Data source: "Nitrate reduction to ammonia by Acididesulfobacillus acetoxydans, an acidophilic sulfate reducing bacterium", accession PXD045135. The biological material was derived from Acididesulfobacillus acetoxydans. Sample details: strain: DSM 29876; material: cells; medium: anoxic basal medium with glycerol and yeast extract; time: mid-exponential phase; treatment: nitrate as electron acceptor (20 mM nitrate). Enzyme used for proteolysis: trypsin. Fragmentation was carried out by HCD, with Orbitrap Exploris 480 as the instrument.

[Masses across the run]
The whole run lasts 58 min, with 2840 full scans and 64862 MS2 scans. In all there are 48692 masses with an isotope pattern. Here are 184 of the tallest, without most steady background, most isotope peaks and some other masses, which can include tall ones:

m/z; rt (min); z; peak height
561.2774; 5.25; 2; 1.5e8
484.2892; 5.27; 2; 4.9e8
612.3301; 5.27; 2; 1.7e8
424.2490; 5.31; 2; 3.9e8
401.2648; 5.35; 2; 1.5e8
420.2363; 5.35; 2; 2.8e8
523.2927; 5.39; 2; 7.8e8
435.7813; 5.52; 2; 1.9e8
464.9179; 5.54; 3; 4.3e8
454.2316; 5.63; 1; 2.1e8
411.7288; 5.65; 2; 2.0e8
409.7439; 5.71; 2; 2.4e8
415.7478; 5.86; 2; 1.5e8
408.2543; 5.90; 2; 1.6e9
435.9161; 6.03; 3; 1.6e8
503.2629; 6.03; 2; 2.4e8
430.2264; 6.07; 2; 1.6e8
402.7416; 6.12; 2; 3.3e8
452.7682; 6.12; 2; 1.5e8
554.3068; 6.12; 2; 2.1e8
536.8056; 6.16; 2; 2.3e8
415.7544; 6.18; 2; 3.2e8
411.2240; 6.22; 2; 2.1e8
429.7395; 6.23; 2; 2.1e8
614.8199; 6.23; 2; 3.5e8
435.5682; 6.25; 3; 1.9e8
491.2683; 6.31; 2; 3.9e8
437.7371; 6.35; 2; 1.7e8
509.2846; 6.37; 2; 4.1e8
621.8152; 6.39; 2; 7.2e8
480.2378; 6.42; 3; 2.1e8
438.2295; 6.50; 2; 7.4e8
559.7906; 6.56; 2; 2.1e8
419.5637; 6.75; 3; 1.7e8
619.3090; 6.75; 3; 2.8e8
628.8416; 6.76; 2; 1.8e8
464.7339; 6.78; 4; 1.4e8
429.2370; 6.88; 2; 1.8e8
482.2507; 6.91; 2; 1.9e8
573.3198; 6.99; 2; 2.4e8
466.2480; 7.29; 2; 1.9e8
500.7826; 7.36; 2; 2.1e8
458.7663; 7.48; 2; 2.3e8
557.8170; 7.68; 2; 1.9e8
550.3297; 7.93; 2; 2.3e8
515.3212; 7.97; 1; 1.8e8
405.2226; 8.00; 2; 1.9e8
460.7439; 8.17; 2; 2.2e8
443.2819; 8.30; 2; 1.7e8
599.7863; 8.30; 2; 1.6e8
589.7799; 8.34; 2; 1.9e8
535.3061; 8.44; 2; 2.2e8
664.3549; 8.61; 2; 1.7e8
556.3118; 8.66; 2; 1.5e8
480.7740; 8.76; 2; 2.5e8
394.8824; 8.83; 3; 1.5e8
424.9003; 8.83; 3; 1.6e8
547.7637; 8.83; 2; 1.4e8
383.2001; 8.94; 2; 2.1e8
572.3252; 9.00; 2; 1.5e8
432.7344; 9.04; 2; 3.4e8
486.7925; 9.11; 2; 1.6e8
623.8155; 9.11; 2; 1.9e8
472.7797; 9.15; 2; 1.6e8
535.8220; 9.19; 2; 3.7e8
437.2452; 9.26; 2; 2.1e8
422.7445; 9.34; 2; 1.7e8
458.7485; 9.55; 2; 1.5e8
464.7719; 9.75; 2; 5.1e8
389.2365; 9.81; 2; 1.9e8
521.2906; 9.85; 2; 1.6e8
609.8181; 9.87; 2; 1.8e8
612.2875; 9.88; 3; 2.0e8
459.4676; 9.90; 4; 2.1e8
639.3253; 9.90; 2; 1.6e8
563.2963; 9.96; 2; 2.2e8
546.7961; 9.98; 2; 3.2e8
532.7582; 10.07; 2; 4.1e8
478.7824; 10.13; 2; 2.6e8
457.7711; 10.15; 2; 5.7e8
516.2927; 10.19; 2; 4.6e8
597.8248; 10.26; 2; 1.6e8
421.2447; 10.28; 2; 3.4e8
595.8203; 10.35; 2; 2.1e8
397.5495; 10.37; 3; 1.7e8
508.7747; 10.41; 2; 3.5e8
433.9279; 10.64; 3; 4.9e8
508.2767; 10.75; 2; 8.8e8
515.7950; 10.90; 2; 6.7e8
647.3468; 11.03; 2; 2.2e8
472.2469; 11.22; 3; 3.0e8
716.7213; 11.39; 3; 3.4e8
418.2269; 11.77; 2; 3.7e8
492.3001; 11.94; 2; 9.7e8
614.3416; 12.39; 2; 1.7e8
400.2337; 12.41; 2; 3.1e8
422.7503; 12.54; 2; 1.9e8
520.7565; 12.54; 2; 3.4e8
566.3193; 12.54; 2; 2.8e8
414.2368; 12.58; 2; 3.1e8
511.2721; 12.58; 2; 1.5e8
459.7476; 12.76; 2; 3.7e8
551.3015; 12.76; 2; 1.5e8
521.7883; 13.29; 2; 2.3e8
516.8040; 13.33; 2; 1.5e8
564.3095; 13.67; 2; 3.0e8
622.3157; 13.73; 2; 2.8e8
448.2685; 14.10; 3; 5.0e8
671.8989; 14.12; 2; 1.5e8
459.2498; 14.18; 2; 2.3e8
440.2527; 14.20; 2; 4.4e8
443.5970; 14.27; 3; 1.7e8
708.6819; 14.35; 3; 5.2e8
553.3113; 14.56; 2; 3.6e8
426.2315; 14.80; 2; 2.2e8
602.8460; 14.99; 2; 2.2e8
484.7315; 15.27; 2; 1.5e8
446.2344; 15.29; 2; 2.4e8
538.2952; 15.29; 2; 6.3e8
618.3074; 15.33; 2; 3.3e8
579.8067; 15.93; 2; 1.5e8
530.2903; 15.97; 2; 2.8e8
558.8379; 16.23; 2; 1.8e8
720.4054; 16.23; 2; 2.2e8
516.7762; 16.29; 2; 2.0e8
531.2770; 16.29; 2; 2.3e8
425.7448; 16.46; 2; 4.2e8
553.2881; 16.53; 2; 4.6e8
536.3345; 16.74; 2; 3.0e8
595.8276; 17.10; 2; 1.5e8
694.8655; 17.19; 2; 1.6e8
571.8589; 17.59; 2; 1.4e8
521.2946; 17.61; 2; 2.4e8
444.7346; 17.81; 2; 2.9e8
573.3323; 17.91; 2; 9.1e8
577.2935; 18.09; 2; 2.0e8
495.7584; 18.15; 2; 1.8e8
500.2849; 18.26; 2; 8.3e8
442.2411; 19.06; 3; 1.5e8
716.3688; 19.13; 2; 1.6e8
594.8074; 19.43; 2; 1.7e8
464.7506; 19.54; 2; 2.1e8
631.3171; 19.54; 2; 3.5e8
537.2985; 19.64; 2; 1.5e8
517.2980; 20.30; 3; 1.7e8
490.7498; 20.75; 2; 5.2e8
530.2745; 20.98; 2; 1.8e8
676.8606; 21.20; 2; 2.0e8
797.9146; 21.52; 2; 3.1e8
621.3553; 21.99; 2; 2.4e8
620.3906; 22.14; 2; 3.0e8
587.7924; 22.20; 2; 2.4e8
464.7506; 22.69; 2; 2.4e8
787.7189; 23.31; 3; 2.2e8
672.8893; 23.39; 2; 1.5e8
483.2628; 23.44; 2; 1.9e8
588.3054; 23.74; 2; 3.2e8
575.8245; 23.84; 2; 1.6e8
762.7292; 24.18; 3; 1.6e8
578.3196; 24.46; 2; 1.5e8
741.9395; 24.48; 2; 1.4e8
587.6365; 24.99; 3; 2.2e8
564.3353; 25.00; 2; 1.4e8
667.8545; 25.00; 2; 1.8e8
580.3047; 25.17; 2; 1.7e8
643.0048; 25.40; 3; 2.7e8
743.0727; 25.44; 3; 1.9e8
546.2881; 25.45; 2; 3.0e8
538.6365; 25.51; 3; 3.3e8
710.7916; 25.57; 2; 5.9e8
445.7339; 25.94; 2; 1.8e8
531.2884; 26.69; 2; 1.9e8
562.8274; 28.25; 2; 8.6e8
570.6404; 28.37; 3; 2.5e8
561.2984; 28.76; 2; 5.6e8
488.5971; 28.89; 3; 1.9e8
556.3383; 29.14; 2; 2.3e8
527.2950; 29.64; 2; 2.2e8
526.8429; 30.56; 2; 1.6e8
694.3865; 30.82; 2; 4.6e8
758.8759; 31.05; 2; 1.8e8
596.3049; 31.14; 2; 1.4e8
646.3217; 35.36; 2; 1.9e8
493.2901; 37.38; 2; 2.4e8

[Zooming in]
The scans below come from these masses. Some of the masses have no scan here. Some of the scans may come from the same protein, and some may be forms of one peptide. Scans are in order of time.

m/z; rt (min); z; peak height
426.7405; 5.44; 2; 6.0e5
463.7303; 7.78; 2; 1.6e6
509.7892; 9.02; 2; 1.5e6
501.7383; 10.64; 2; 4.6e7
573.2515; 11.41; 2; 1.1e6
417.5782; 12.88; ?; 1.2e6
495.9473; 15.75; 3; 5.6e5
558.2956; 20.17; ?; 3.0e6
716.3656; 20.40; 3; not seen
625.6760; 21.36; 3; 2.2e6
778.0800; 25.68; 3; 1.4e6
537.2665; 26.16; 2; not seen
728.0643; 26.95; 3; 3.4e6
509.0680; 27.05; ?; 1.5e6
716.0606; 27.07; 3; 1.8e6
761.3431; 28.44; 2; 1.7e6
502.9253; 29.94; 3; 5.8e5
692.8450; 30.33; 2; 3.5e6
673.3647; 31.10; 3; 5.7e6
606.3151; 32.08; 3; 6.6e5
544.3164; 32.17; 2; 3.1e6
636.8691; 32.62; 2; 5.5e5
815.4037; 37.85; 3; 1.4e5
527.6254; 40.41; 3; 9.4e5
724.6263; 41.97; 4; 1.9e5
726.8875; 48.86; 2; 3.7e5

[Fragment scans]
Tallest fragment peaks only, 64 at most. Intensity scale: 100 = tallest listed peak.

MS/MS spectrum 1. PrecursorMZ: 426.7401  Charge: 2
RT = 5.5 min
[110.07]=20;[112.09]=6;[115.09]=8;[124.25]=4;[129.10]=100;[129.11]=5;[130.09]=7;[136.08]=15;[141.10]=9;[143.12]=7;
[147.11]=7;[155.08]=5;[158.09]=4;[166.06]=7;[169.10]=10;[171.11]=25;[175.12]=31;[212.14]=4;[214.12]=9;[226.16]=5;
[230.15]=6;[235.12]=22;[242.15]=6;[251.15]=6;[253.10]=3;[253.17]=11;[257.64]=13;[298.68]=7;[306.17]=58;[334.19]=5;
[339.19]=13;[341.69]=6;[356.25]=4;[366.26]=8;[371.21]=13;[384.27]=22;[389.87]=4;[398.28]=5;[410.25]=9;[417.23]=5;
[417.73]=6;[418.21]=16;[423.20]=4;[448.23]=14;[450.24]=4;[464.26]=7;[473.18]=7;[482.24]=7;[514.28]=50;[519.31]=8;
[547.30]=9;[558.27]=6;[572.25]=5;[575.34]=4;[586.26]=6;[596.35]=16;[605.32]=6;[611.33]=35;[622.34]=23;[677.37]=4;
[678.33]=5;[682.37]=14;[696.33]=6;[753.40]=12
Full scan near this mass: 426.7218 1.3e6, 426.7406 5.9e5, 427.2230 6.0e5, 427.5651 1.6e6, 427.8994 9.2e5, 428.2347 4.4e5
Ion assignments: 175.12 y1, 417.23 y4, 514.28 y5, 257.64 y5 2+, 611.33 y6, 306.17 y6 2+, 682.37 y7, 341.69 y7 2+, 753.40 y8, 171.11 b2, 242.15 b3, 158.09 y1-NH3, 143.12 a2, 417.73 precursor-H2O 2+, 112.09 imm(R-NH3), 129.11 imm(R)
Assignment: VAAPPAGNR 99%

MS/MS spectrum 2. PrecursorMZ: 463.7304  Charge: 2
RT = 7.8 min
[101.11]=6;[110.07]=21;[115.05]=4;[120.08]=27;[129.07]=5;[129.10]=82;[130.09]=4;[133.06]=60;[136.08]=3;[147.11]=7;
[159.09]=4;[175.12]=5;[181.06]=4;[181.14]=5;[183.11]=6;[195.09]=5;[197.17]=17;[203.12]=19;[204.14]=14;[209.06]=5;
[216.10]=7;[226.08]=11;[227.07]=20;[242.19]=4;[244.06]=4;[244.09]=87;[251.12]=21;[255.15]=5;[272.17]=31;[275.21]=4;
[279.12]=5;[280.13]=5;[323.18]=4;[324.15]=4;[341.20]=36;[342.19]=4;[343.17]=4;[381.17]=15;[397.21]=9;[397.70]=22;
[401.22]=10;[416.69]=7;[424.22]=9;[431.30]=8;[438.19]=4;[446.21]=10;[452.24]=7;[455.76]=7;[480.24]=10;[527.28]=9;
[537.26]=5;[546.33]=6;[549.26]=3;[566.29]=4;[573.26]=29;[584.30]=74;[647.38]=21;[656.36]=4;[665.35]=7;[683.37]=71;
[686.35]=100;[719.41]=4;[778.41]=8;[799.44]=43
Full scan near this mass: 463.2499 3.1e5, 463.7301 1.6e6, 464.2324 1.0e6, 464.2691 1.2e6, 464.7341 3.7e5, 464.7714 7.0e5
Ion assignments: 147.11 y1, 204.14 y2, 341.20 y3, 527.28 y4, 584.30 y5, 683.37 y6, 244.09 b2, 343.17 b3, 129.10 y1-H2O, 130.09 y1-NH3, 323.18 y3-H2O, 397.70 y7-NH3 2+, 226.08 b2-H2O, 227.07 b2-NH3, 216.10 a2, 381.17 GWH internal, 438.19 GWHG internal, 480.24 VGWH internal, 101.11 imm(K), 110.07 imm(H), 159.09 imm(W)
Assignment: DQVGWHGK 99%
Further peaks fit a co-eluting peptide: KILGDEPR, 2+, precursor 464.27. Ions: 175.12 y1, 242.19 b2, 272.17 y2, 401.22 y3, 573.26 y5, 656.36 b6, 686.35 y6, 799.44 y7

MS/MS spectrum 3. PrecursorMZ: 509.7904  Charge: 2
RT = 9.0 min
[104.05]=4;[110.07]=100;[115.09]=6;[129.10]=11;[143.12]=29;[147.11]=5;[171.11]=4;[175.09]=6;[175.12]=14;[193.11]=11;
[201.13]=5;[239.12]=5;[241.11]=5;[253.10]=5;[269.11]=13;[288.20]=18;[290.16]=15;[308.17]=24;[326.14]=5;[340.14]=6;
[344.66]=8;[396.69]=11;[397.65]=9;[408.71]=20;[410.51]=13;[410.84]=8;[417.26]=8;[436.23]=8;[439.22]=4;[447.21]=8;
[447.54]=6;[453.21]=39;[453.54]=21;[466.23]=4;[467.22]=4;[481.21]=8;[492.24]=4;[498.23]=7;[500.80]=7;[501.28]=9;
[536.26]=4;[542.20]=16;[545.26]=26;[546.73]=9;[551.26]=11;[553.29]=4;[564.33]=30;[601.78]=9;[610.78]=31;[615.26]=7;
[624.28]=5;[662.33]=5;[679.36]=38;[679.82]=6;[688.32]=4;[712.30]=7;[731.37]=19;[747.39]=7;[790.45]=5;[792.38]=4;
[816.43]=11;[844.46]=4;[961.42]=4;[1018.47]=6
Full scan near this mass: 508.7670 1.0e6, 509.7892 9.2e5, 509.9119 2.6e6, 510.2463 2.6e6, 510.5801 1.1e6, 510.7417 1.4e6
Ion assignments: no ion series assigned
Assignment: unassigned
A peptide near this m/z would explain some peaks: GLHMASDHDFNRK, 3+, precursor 509.91. Ions: 147.11 y1, 171.11 b2, 308.17 b3, 417.26 y3, 564.33 y4, 679.36 y5, 712.30 b7, 1018.47 y8

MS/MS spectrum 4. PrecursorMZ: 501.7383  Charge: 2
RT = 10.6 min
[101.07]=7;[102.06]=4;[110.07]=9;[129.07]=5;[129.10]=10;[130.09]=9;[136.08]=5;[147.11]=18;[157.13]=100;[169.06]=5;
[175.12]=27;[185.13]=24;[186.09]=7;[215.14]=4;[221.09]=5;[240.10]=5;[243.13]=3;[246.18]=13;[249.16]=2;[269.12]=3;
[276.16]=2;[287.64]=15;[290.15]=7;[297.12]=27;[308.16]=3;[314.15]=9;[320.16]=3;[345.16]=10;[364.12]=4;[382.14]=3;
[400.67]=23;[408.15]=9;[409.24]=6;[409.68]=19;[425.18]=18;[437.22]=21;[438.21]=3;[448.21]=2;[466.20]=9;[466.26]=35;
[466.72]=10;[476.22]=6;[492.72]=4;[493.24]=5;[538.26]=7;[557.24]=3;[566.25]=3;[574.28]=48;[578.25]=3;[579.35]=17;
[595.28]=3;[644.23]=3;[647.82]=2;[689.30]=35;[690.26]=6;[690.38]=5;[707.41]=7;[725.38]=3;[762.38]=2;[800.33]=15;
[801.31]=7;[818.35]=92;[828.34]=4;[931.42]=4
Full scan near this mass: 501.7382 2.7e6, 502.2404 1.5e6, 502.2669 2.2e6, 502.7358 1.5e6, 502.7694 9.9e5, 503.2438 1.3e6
Ion assignments: 175.12 y1, 290.15 y2, 437.22 y3, 574.28 y4, 287.64 y4 2+, 689.30 y5, 345.16 y5 2+, 818.35 y6, 409.68 y6 2+, 185.13 b2, 800.33 y6-H2O, 801.31 y6-NH3, 400.67 y6-H2O 2+, 157.13 a2, 215.14 IE-CO internal, 243.13 IE internal, 382.14 EDH internal, 102.06 imm(E), 110.07 imm(H)
Assignment: AIEDHFDR 99%

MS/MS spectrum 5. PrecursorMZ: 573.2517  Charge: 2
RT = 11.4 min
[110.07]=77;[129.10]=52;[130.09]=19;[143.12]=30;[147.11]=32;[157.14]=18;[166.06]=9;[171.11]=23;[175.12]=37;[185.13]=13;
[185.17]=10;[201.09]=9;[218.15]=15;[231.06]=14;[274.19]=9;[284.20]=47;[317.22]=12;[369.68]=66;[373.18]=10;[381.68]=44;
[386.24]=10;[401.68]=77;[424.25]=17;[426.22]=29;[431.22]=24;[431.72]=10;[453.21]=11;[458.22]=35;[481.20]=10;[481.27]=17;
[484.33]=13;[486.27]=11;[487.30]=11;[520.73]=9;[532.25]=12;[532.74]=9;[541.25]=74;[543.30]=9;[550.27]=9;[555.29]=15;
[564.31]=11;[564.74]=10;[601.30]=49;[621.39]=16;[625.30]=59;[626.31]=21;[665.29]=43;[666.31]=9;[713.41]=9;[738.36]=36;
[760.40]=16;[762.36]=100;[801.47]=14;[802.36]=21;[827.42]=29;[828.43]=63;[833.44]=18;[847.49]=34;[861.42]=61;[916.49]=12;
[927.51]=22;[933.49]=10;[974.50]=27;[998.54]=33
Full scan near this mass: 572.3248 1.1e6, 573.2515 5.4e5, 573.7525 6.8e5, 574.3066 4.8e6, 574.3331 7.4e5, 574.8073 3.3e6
Ion assignments: 175.12 y1, 550.27 y4, 665.29 y5, 802.36 y6, 401.68 y6 2+, 458.22 y7 2+, 231.06 b2, 481.20 b4, 486.27 y4-CH4SO, 532.25 y4-H2O, 601.30 y5-CH4SO, 738.36 y6-CH4SO, 369.68 y6-CH4SO 2+, 426.22 y7-CH4SO 2+, 453.21 a4, 541.25 precursor-CH4SO 2+, 564.74 precursor-NH3 2+, 110.07 imm(H)
Assignment: DDLHDDLM(+15.99)R 99%

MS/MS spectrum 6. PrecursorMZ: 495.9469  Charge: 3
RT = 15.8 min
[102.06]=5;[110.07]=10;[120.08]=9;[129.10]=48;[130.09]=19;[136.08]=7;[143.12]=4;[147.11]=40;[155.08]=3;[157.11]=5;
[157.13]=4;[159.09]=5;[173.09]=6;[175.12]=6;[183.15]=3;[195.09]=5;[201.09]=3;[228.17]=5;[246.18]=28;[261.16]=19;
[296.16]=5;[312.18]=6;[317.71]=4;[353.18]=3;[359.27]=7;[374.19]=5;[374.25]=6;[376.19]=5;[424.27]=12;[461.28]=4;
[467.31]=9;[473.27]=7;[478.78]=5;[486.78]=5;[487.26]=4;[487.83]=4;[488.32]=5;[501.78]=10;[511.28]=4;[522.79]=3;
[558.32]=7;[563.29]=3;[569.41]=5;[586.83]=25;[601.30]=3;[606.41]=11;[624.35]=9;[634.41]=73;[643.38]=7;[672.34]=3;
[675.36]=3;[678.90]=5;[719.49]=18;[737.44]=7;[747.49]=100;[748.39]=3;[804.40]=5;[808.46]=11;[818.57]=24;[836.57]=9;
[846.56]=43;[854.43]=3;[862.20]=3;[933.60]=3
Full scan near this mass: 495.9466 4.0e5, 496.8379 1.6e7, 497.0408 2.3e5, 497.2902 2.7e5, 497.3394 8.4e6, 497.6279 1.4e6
Ion assignments: 147.11 y1, 374.25 y3, 461.28 y4, 624.35 y5, 737.44 y6, 808.46 y7, 473.27 y8 2+, 501.78 y9 2+, 558.32 y10 2+, 586.83 y11 2+, 643.38 y12 2+, 678.90 y13 2+, 201.09 b2, 129.10 y1-H2O, 130.09 y1-NH3, 296.16 b3-H2O, 353.18 b4-H2O, 102.06 a1, 173.09 a2, 110.07 imm(H), 136.08 imm(Y)
Assignment: EALGLGHAIYSARK 99%
Further peaks fit a co-eluting peptide: RPAVPILVK, 2+, precursor 496.84. Ions: 246.18 y2, 359.27 y3, 424.27 b4, 634.41 b6, 747.49 b7, 836.57 y8, 846.56 b8

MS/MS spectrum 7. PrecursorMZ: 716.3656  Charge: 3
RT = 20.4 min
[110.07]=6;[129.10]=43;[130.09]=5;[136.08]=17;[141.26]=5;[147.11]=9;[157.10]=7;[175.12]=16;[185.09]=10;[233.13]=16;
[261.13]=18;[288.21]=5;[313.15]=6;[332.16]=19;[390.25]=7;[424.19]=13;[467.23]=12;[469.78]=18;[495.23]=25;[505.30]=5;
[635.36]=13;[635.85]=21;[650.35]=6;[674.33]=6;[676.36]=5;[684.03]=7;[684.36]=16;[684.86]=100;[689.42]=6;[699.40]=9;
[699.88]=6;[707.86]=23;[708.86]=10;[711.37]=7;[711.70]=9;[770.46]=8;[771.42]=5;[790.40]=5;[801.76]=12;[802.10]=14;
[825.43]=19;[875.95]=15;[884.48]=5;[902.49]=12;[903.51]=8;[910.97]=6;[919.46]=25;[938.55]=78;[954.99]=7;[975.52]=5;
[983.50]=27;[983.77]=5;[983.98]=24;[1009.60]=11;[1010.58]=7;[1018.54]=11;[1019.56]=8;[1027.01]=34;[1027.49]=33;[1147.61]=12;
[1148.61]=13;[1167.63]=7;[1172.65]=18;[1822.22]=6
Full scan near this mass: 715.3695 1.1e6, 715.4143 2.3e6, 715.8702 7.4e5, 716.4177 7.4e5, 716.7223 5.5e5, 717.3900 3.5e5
Ion assignments: no ion series assigned
Assignment: unknown

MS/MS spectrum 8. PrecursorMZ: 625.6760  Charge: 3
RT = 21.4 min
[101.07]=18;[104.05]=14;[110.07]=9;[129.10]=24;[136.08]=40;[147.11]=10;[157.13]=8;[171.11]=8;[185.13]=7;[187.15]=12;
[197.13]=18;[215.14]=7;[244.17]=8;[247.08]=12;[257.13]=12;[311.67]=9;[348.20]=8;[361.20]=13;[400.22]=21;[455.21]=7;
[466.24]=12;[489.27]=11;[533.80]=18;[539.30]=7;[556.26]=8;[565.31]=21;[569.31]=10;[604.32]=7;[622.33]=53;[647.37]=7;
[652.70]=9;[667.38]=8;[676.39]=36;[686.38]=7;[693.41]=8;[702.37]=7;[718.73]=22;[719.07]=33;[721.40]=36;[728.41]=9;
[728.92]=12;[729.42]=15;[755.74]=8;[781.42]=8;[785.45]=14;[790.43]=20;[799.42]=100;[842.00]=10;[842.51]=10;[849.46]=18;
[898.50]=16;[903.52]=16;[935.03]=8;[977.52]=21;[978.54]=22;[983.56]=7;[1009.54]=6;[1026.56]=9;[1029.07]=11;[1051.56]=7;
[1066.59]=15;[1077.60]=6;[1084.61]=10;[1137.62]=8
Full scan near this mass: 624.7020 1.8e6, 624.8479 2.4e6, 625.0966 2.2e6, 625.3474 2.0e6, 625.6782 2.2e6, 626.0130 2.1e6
Ion assignments: 147.11 y1, 244.17 y2, 702.37 y6, 799.42 y7, 400.22 y7 2+, 898.50 y8, 1026.56 y9, 466.24 b5, 565.31 b6, 622.33 b7, 311.67 b7 2+, 721.40 b8, 361.20 b8 2+, 849.46 b9, 977.52 b10, 489.27 b10 2+, 129.10 y1-H2O, 781.42 y7-H2O, 604.32 b7-H2O, 693.41 a8, 197.13 VP internal, 257.13 QQ internal, 455.21 PLED internal, 556.26 PLEDT internal, 101.07 imm(Q), 110.07 imm(H)
Assignment: HGASLVGVQQVPLEDTPK 99%

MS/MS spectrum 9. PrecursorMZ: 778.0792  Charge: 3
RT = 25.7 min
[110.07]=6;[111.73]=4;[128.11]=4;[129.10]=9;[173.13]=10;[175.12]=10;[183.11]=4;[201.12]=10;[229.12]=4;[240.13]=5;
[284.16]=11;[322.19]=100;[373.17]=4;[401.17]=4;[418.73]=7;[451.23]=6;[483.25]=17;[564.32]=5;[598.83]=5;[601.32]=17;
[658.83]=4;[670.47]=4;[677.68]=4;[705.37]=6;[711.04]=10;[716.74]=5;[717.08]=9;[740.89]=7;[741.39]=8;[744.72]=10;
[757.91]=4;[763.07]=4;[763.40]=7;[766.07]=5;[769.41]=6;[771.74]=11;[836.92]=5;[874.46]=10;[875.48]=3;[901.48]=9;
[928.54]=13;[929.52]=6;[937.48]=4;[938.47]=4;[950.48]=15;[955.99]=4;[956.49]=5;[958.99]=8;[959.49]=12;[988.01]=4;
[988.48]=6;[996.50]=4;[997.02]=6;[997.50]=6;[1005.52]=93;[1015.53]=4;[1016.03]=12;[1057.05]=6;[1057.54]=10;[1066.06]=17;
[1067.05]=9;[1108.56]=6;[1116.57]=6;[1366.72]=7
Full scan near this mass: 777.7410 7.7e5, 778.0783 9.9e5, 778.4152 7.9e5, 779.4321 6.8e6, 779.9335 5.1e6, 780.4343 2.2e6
Ion assignments: 175.12 y1, 322.19 y2, 418.73 y7 2+, 483.25 y8 2+, 901.48 y15 2+, 958.99 y16 2+, 1015.53 y17 2+, 1066.06 y18 2+, 711.04 y18 3+, 1116.57 y19 2+, 744.72 y19 3+, 201.12 b2, 1366.72 b12, 1005.52 b18 2+, 658.83 y11-NH3 2+, 950.48 y16-NH3 2+, 1057.05 y18-H2O 2+, 1057.54 y18-NH3 2+, 183.11 b2-H2O, 284.16 b3-H2O, 996.50 b18-H2O 2+, 997.02 b18-NH3 2+, 173.13 a2, 771.74 precursor-H2O 3+, 229.12 LD internal, 959.49 y16 2+ isotope, 1016.03 y17 2+ isotope
Assignment: VTTLDLNQLPRDESGRVDFR picked at isotope +1 90%

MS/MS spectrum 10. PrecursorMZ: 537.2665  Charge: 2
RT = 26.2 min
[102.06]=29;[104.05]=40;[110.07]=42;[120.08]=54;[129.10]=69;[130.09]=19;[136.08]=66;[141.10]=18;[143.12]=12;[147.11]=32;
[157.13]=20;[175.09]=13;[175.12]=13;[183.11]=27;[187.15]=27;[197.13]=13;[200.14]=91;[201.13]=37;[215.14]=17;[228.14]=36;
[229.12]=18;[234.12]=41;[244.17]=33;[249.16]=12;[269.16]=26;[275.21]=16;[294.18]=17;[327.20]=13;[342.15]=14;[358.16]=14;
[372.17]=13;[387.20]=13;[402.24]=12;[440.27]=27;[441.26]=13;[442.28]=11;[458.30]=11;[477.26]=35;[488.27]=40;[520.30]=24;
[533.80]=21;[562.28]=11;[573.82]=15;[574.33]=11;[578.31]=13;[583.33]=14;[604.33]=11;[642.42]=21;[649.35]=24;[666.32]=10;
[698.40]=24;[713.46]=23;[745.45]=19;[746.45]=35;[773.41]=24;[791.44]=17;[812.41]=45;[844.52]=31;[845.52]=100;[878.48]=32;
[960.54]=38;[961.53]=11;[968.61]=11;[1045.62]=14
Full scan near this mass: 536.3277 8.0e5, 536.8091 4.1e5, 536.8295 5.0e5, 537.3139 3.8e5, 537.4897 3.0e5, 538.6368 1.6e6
Ion assignments: 147.11 y1, 294.18 y2, 441.26 y3, 578.31 y4, 649.35 y5, 812.41 y6, 129.10 y1-H2O, 130.09 y1-NH3, 234.12 a2, 372.17 YAH internal, 110.07 imm(H), 120.08 imm(F), 136.08 imm(Y)
Assignment: NFYAHFFK 99%

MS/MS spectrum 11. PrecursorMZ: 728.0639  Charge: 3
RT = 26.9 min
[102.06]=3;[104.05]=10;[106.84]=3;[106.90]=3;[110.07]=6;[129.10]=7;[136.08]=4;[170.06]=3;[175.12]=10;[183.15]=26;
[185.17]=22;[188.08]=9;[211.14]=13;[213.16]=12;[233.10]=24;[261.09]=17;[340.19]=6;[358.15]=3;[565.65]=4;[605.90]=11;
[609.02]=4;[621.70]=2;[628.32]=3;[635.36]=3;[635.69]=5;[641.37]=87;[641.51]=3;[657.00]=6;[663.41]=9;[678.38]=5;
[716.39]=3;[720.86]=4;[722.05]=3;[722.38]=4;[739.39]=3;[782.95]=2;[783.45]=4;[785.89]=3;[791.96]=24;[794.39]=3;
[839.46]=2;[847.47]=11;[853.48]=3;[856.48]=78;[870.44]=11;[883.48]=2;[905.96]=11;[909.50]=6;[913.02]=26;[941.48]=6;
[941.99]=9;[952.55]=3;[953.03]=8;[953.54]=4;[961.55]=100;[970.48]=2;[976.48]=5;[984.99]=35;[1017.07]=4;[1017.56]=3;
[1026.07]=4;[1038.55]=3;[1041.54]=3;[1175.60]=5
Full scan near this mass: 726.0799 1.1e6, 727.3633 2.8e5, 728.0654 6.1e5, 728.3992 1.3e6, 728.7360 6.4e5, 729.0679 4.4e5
Ion assignments: 175.12 y1, 605.90 y10 2+, 663.41 y11 2+, 791.96 y13 2+, 856.48 y14 2+, 913.02 y15 2+, 609.02 y15 3+, 961.55 y16 2+, 641.37 y16 3+, 1026.07 y17 2+, 261.09 b2, 358.15 b3, 782.95 y13-H2O 2+, 783.45 y13-NH3 2+, 847.47 y14-H2O 2+, 952.55 y16-H2O 2+, 953.03 y16-NH3 2+, 1017.07 y17-H2O 2+, 1017.56 y17-NH3 2+, 233.10 a2, 722.38 precursor-NH3 3+, 183.15 PI-CO internal, 185.17 LV-CO internal, 211.14 PI internal, 213.16 LV internal, 340.19 EPI internal, 102.06 imm(E), 104.05 imm(M)
Assignment: MEPIEQEDLVKLNQAIRR 90%

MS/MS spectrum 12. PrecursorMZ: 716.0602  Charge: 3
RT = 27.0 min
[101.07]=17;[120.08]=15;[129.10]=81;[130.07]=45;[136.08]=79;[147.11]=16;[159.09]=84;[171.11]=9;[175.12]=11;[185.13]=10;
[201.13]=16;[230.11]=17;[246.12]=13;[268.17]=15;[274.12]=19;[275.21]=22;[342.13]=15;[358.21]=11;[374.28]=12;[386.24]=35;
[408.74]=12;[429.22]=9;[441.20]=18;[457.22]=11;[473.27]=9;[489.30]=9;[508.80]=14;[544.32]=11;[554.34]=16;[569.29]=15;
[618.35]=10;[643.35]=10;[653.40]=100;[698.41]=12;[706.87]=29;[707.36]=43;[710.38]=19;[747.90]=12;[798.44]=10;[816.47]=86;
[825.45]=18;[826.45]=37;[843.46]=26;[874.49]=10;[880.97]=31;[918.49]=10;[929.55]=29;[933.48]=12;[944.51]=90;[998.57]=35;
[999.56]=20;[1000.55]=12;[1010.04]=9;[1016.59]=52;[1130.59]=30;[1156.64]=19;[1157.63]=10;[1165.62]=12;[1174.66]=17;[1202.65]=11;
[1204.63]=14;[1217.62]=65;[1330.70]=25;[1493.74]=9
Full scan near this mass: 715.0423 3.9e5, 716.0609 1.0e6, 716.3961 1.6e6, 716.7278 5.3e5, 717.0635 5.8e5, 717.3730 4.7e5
Ion assignments: 147.11 y1, 275.21 y2, 374.28 y3, 489.30 y4, 618.35 y5, 358.21 y6 2+, 843.46 y7, 944.51 y8, 1130.59 y9, 1217.62 y10, 1330.70 y11, 880.97 y15 2+, 386.24 b4, 554.34 b6, 653.40 b7, 816.47 b8, 408.74 b8 2+, 929.55 b9, 1016.59 b10, 508.80 b10 2+, 1202.65 b11, 1000.55 b18 2+, 129.10 y1-H2O, 825.45 y7-H2O, 826.45 y7-NH3, 998.57 b10-H2O, 999.56 b10-NH3, 643.35 b12-H2O 2+, 710.38 precursor-NH3 3+, 171.11 GI internal, 201.13 LS internal, 230.11 TQ internal, 246.12 SW-CO internal, 268.17 GIP internal, 274.12 SW internal, 342.13 PED internal, 441.20 PEDV internal, 544.32 PAVYL internal, 569.29 PEDVK internal, 101.07 imm(Q), 136.08 imm(Y), 159.09 imm(W)
Assignment: KSGIPAVYLSWTQPEDVKK 99%

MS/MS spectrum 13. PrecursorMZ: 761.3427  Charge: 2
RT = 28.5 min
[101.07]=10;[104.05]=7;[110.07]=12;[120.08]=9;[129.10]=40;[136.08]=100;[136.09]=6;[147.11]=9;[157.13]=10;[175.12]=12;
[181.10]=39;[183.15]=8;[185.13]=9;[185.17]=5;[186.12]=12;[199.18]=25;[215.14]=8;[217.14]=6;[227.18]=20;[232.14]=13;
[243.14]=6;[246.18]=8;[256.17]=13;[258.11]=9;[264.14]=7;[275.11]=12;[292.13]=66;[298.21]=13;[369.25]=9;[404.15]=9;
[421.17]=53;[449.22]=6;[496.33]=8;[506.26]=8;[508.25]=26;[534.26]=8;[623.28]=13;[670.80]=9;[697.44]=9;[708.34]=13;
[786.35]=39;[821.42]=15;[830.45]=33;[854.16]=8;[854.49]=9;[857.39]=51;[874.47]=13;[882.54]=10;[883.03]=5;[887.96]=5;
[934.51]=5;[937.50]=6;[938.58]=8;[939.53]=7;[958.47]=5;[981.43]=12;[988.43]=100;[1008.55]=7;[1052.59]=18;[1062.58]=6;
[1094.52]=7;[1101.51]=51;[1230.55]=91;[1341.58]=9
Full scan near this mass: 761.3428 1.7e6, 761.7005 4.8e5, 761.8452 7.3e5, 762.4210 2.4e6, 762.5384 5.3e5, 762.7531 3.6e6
Ion assignments: 175.12 y1, 232.14 y2, 508.25 y4, 623.28 y5, 786.35 y6, 857.39 y7, 988.43 y8, 1101.51 y9, 1230.55 y10, 292.13 b2, 421.17 b3, 534.26 b4, 1341.58 y11-NH3, 670.80 y11-H2O 2+, 275.11 b2-NH3, 404.15 b3-NH3, 264.14 a2, 506.26 a4, 215.14 EI-CO internal, 243.14 EI internal, 258.11 QE internal, 101.07 imm(Q), 104.05 imm(M), 120.08 imm(F), 136.08 imm(Y)
Assignment: YQEIMAYDFEGR 99%
Further peaks fit a co-eluting peptide: LLAALAAEGKPQDPLFQQIVAKKDHLVK, 4+, precursor 761.20. Ions: 147.11 y1, 227.18 b2, 246.18 y2, 298.21 b3, 369.25 b4, 496.33 y4, 938.58 b10

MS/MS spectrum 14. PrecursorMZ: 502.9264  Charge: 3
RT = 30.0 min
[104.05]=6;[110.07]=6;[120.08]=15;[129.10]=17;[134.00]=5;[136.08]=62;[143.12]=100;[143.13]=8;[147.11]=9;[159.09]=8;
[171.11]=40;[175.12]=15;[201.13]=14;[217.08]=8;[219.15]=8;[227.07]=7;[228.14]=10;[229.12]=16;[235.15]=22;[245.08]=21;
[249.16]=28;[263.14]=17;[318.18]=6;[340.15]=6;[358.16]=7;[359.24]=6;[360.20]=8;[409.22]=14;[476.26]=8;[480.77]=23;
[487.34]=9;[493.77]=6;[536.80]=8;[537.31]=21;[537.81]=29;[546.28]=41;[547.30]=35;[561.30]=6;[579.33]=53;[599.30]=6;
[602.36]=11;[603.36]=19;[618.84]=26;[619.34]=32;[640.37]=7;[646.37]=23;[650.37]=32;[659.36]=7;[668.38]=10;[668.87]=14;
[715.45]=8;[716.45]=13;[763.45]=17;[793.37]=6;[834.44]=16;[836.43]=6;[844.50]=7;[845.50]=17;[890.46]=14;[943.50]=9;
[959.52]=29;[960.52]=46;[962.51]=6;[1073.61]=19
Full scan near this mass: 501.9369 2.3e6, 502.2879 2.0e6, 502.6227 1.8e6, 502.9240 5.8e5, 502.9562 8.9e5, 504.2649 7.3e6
Ion assignments: 175.12 y1, 360.20 y3, 546.28 y4, 659.36 y5, 890.46 y8, 318.18 b3, 599.30 b6-H2O, 219.15 a2, 104.05 imm(M), 120.08 imm(F), 159.09 imm(W)
Assignment: VFAAPMGSSIWANR 90%
Further peaks fit a co-eluting peptide: GIVYIDEIDKIAR, 3+, precursor 502.29. Ions: 171.11 b2, 359.24 y3, 487.34 y4, 602.36 y5, 715.45 y6, 844.50 y7, 959.52 y8

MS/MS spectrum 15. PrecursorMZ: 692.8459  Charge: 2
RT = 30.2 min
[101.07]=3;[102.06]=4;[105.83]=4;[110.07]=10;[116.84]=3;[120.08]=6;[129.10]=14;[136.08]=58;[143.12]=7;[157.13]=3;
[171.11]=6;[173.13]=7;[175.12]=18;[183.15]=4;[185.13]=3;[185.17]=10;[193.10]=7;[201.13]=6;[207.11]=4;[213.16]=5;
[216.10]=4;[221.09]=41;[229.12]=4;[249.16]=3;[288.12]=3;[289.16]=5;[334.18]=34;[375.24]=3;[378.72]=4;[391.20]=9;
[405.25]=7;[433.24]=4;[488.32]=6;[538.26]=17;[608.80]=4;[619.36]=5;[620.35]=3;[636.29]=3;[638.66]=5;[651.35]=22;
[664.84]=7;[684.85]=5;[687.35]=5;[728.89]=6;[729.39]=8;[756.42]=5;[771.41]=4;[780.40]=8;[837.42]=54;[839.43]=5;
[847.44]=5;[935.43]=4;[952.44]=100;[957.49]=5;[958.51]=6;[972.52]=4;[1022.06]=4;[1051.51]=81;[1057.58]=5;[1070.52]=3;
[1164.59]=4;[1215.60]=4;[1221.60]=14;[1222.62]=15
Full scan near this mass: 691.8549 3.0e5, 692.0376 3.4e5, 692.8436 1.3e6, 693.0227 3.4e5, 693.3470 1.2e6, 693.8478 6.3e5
Ion assignments: 175.12 y1, 391.20 y3, 538.26 y4, 651.35 y5, 780.40 y6, 837.42 y7, 952.44 y8, 1051.51 y9, 1164.59 y10, 1221.60 y11, 221.09 b2, 334.18 b3, 433.24 b4, 193.10 a2, 405.25 a4, 143.12 GI-CO internal, 171.11 GI internal, 185.17 IV-CO internal, 213.16 IV internal, 102.06 imm(E), 120.08 imm(F), 136.08 imm(Y)
Assignment: YGIVDGELFSER 99%
Further peaks fit a co-eluting peptide: YGGTEIKIENTDHMILSR, 3+, precursor 693.02. Ions: 375.24 y3, 488.32 y4, 619.36 y5, 756.42 y6

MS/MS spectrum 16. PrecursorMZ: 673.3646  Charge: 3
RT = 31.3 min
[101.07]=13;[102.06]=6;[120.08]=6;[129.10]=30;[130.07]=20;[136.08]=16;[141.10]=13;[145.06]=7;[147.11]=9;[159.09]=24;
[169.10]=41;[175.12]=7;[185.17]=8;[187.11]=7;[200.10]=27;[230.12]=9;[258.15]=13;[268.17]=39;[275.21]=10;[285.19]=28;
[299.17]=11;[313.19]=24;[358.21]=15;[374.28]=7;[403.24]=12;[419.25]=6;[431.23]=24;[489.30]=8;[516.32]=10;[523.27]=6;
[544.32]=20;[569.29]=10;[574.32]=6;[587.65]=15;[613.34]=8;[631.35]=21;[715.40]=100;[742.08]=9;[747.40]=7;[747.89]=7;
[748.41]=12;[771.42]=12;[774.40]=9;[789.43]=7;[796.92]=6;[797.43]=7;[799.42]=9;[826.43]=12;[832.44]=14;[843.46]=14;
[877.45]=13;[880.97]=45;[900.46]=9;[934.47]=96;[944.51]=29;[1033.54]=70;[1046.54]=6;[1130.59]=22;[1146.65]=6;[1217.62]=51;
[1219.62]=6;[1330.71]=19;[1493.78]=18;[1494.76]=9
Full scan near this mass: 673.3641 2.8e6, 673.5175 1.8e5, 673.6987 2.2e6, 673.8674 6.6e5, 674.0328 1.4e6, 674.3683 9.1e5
Compared with scan 12, the neutral mass is about 128.09 Da lighter. Shared peaks include scan 12's y4, y6 2+, y7, y8, y9, y10, y11 and y15 2+.
Ion assignments: 147.11 y1, 275.21 y2, 374.28 y3, 489.30 y4, 715.40 y6, 358.21 y6 2+, 843.46 y7, 944.51 y8, 1130.59 y9, 1217.62 y10, 1330.71 y11, 1493.78 y12, 747.40 y12 2+, 796.92 y13 2+, 832.44 y14 2+, 880.97 y15 2+, 587.65 y15 3+, 145.06 b2, 258.15 b3, 129.10 y1-H2O, 826.43 y7-NH3, 268.17 GIP internal, 431.23 PAVY internal, 544.32 PAVYL internal, 569.29 PEDVK internal, 631.35 PAVYLS internal, 101.07 imm(Q), 102.06 imm(E), 136.08 imm(Y), 159.09 imm(W), 747.89 y12 2+ isotope
Assignment: SGIPAVYLSWTQPEDVKK 99%

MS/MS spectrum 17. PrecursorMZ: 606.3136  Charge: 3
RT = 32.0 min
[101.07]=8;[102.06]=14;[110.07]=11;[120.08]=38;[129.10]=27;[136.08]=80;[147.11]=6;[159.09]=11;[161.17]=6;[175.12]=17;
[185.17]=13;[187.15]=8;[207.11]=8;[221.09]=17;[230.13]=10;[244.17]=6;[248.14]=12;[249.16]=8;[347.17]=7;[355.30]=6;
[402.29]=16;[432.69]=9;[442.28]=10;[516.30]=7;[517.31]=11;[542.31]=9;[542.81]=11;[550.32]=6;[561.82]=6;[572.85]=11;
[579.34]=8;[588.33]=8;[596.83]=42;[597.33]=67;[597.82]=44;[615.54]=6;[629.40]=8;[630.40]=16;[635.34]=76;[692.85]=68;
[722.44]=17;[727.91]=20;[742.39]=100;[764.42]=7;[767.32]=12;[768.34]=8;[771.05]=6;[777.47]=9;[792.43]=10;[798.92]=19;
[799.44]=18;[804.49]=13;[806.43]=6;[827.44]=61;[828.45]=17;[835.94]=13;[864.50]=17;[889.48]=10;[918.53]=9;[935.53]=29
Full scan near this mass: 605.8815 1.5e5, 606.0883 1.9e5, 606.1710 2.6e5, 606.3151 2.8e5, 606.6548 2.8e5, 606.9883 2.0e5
Ion assignments: 175.12 y1, 542.31 y8 2+, 635.34 y10 2+, 692.85 y11 2+, 742.39 y12 2+, 798.92 y13 2+, 827.44 y14 2+, 221.09 b2, 806.43 y6-NH3, 597.82 y9-H2O 2+, 102.06 imm(E), 120.08 imm(F), 136.08 imm(Y)
Assignment: YGIVDGELFSERLYR 99%

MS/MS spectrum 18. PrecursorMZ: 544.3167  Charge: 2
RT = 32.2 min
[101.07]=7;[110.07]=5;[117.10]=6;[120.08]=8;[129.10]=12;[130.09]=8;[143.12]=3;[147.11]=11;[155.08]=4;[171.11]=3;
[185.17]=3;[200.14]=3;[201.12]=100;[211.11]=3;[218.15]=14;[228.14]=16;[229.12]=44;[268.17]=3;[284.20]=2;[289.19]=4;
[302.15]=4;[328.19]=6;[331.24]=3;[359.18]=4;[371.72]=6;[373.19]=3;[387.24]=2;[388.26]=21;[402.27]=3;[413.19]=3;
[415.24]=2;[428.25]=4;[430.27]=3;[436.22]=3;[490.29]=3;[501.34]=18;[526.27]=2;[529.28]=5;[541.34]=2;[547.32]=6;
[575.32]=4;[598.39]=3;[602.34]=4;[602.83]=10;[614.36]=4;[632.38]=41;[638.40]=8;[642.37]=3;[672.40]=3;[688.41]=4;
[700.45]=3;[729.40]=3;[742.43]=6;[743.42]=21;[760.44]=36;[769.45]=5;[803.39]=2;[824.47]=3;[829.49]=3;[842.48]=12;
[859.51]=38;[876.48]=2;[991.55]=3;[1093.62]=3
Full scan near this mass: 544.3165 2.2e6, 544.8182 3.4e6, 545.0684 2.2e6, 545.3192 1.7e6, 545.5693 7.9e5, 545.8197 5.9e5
Ion assignments: 147.11 y1, 218.15 y2, 331.24 y3, 388.26 y4, 501.34 y5, 632.38 y6, 760.44 y7, 859.51 y8, 229.12 b2, 328.19 b3, 129.10 y1-H2O, 130.09 y1-NH3, 200.14 y2-H2O, 743.42 y7-NH3, 842.48 y8-NH3, 211.11 b2-H2O, 201.12 a2, 143.12 IG-CO internal, 171.11 IG internal, 228.14 VQ internal, 284.20 IGI internal, 302.15 MIG internal, 359.18 VQM internal, 373.19 QMI internal, 415.24 MIGI internal, 101.07 imm(Q)
Assignment: DIVQMIGIAK 99%
Further peaks fit a co-eluting peptide: IDKAIFPGIQGGPLMHVIAAK, 4+, precursor 544.82. Ions: 289.19 y3, 402.27 y4, 428.25 b4, 541.34 b5, 638.40 y6, 688.41 b6, 769.45 y7, 1093.62 y11

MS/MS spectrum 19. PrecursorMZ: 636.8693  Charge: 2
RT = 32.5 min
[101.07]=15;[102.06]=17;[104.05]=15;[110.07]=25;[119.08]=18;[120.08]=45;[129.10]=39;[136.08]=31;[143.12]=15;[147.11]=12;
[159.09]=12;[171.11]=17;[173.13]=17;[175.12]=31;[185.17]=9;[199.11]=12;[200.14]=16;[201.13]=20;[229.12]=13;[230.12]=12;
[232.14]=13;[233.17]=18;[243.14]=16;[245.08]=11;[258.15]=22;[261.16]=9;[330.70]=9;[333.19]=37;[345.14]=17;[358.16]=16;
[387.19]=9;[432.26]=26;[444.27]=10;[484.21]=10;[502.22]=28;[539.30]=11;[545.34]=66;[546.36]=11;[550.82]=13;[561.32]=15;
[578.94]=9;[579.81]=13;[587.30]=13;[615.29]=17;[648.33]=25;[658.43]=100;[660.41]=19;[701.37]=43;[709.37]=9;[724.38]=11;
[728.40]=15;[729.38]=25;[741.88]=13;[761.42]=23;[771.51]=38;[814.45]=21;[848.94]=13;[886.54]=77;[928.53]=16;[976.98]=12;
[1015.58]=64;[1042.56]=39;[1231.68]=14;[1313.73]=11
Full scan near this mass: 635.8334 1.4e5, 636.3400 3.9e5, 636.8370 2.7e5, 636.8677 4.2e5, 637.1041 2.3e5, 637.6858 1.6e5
Ion assignments: 175.12 y1, 232.14 y2, 333.19 y3, 432.26 y4, 545.34 y5, 658.43 y6, 771.51 y7, 886.54 y8, 1015.58 y9, 258.15 b3, 387.19 b4, 502.22 b5, 615.29 b6, 484.21 b5-H2O, 358.16 IED internal, 102.06 imm(E)
Assignment: SGIEDIIIVTGR 99%

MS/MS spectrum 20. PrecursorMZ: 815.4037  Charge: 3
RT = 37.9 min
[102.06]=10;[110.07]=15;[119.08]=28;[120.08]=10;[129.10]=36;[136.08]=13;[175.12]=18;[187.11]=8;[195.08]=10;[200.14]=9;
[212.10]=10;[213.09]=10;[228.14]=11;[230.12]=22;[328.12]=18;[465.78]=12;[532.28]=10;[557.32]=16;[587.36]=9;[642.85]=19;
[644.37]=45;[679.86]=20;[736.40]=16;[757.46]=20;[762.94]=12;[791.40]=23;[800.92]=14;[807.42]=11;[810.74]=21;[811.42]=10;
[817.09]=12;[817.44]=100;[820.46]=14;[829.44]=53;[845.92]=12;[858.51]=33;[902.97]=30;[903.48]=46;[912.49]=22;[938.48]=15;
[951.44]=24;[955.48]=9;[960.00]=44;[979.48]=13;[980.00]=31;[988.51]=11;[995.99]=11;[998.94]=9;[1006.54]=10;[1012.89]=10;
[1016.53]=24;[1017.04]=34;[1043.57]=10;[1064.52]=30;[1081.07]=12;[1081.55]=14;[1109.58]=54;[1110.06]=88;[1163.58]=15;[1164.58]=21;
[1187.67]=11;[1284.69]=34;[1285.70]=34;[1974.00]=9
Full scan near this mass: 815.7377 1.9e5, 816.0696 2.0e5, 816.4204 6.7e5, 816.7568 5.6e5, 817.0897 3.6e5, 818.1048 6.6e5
Ion assignments: no ion series assigned
Assignment: none found

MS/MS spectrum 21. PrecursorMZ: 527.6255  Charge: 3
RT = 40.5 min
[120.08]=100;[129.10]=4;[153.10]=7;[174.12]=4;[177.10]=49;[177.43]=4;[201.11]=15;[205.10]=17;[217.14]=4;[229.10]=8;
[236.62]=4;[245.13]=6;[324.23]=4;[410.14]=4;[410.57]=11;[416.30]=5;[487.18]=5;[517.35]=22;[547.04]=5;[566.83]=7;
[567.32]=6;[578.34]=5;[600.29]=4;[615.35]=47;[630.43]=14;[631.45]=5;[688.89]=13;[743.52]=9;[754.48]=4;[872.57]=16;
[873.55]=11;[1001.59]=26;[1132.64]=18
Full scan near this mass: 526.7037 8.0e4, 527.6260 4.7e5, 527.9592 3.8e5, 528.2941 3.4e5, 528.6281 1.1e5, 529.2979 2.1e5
Ion assignments: 416.30 y3, 517.35 y4, 630.43 y5, 743.52 y6, 872.57 y7, 1001.59 y8, 1132.64 y9, 566.83 y9 2+, 615.35 y10 2+, 410.57 y10 3+, 688.89 y11 2+, 205.10 b2, 129.10 y1-H2O, 177.10 a2, 201.11 PM-CO internal, 217.14 FP-CO internal, 229.10 PM internal, 245.13 FP internal, 120.08 imm(F)
Assignment: GFFPMEELLTLRK 99%

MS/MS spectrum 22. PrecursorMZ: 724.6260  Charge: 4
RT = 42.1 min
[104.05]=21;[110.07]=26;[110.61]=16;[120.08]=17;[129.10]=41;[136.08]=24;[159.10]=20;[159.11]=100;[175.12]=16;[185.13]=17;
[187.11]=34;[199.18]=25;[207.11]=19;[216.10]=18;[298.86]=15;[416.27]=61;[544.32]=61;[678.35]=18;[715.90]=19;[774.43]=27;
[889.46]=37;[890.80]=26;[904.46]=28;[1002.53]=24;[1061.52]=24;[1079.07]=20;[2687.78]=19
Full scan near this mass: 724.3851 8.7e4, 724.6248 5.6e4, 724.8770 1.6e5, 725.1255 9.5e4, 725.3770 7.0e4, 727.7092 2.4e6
Ion assignments: 175.12 y1, 416.27 y4, 544.32 y5, 774.43 y7, 889.46 y8, 1002.53 y9, 187.11 b2, 1061.52 b18 2+, 678.35 y12-H2O 2+, 159.11 a2, 185.13 IA internal, 104.05 imm(M), 120.08 imm(F)
Assignment: SVELEM(+15.99)FLEKGDKEELLDMVQGIAR 90%

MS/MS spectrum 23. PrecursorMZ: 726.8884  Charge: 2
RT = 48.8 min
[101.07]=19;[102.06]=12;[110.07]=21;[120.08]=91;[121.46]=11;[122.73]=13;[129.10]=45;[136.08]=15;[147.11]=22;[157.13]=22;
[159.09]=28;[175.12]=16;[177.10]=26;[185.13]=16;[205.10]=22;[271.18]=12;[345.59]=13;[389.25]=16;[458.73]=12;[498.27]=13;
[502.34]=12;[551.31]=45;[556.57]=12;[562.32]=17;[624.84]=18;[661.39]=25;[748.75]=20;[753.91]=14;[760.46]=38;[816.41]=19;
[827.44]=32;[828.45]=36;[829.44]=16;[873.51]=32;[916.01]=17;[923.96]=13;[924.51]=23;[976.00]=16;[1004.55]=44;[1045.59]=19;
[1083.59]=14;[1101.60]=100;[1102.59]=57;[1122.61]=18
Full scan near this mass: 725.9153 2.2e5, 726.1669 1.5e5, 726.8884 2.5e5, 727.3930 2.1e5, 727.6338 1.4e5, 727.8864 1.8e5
Against scan 21, this peptide measures about 128.09 Da lighter. The peaks in common include scan 21's b2. Moved by the same mass, divided by the ion's charge: that scan's y4 to 389.25 (y3 here), y5 to 502.34 (y4 here), y8 to 873.51 (y7 here), y9 to 1004.55 (y8 here), y10 2+ to 551.31 (y9 2+ here).
Ion assignments: 175.12 y1, 389.25 y3, 502.34 y4, 873.51 y7, 1004.55 y8, 1101.60 y9, 551.31 y9 2+, 624.84 y10 2+, 205.10 b2, 271.18 y2-NH3, 1083.59 y9-H2O, 177.10 a2, 102.06 imm(E), 120.08 imm(F)
Assignment: GFFPMEELLTLR 99%

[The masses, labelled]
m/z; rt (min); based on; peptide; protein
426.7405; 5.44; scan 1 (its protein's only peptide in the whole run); VAAPPAGNR; Competence protein ComEA helix-hairpin-helix repeat region (A0A8S0WDN7) (rests on one peptide)
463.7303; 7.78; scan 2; DQVGWHGK; 1-deoxy-D-xylulose-5-phosphate synthase (A0A8S0WIC9)
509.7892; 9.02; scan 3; not assigned; -
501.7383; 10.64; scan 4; AIEDHFDR; UTP--glucose-1-phosphate uridylyltransferase (A0A8S0WVJ6)
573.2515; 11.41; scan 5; DDLHDDLM(+15.99)R; UTP--glucose-1-phosphate uridylyltransferase (A0A8S0WVJ6)
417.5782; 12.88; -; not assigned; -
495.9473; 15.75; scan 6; EALGLGHAIYSARK; UTP--glucose-1-phosphate uridylyltransferase (A0A8S0WVJ6)
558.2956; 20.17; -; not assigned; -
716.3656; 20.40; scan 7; not assigned; -
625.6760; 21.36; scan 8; HGASLVGVQQVPLEDTPK; UTP--glucose-1-phosphate uridylyltransferase (A0A8S0WVJ6)
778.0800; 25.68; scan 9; VTTLDLNQLPRDESGRVDFR picked at isotope +1; asnS
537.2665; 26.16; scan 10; NFYAHFFK; ABC transporter periplasmic binding domain protein (A0A8S0XV21)
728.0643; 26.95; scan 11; MEPIEQEDLVKLNQAIRR; 1-deoxy-D-xylulose-5-phosphate synthase (A0A8S0WIC9)
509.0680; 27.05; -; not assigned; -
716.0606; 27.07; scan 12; KSGIPAVYLSWTQPEDVKK; ABC transporter periplasmic binding domain protein (A0A8S0XV21)
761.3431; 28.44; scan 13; YQEIMAYDFEGR; UTP--glucose-1-phosphate uridylyltransferase (A0A8S0WVJ6)
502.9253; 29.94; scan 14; VFAAPMGSSIWANR; ABC transporter periplasmic binding domain protein (A0A8S0XV21)
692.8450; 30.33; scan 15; YGIVDGELFSER; UTP--glucose-1-phosphate uridylyltransferase (A0A8S0WVJ6)
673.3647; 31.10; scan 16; SGIPAVYLSWTQPEDVKK; ABC transporter periplasmic binding domain protein (A0A8S0XV21)
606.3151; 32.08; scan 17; YGIVDGELFSERLYR; UTP--glucose-1-phosphate uridylyltransferase (A0A8S0WVJ6)
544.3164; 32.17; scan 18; DIVQMIGIAK; 1-deoxy-D-xylulose-5-phosphate synthase (A0A8S0WIC9)
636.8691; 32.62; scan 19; SGIEDIIIVTGR; UTP--glucose-1-phosphate uridylyltransferase (A0A8S0WVJ6)
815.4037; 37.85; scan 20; not assigned; -
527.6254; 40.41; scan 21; GFFPMEELLTLRK; 1-deoxy-D-xylulose-5-phosphate synthase (A0A8S0WIC9)
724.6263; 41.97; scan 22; SVELEM(+15.99)FLEKGDKEELLDMVQGIAR; UTP--glucose-1-phosphate uridylyltransferase (A0A8S0WVJ6)
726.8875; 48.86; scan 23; GFFPMEELLTLR; 1-deoxy-D-xylulose-5-phosphate synthase (A0A8S0WIC9)

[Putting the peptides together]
- Scans 2, 11, 18, 21 and 23: 5 peptides of 1-deoxy-D-xylulose-5-phosphate synthase (DEACI_0479, A0A8S0WIC9). These scans cover residues 1-28, 84-96 and 248-255 of its 272 residues.
- Scans 4, 5, 6, 8, 13, 15, 17, 19 and 22: 9 peptides of UTP--glucose-1-phosphate uridylyltransferase (DEACI_0267, A0A8S0WVJ6). These scans cover residues 48-59, 63-95, 106-119, 152-184, 241-252 and 274-282 of its 295 residues.
- Scans 10, 12, 14 and 16: 4 peptides of ABC transporter periplasmic binding domain protein (DEACI_0593, A0A8S0XV21). These scans cover residues 142-160, 284-297 and 328-335 of its 352 residues.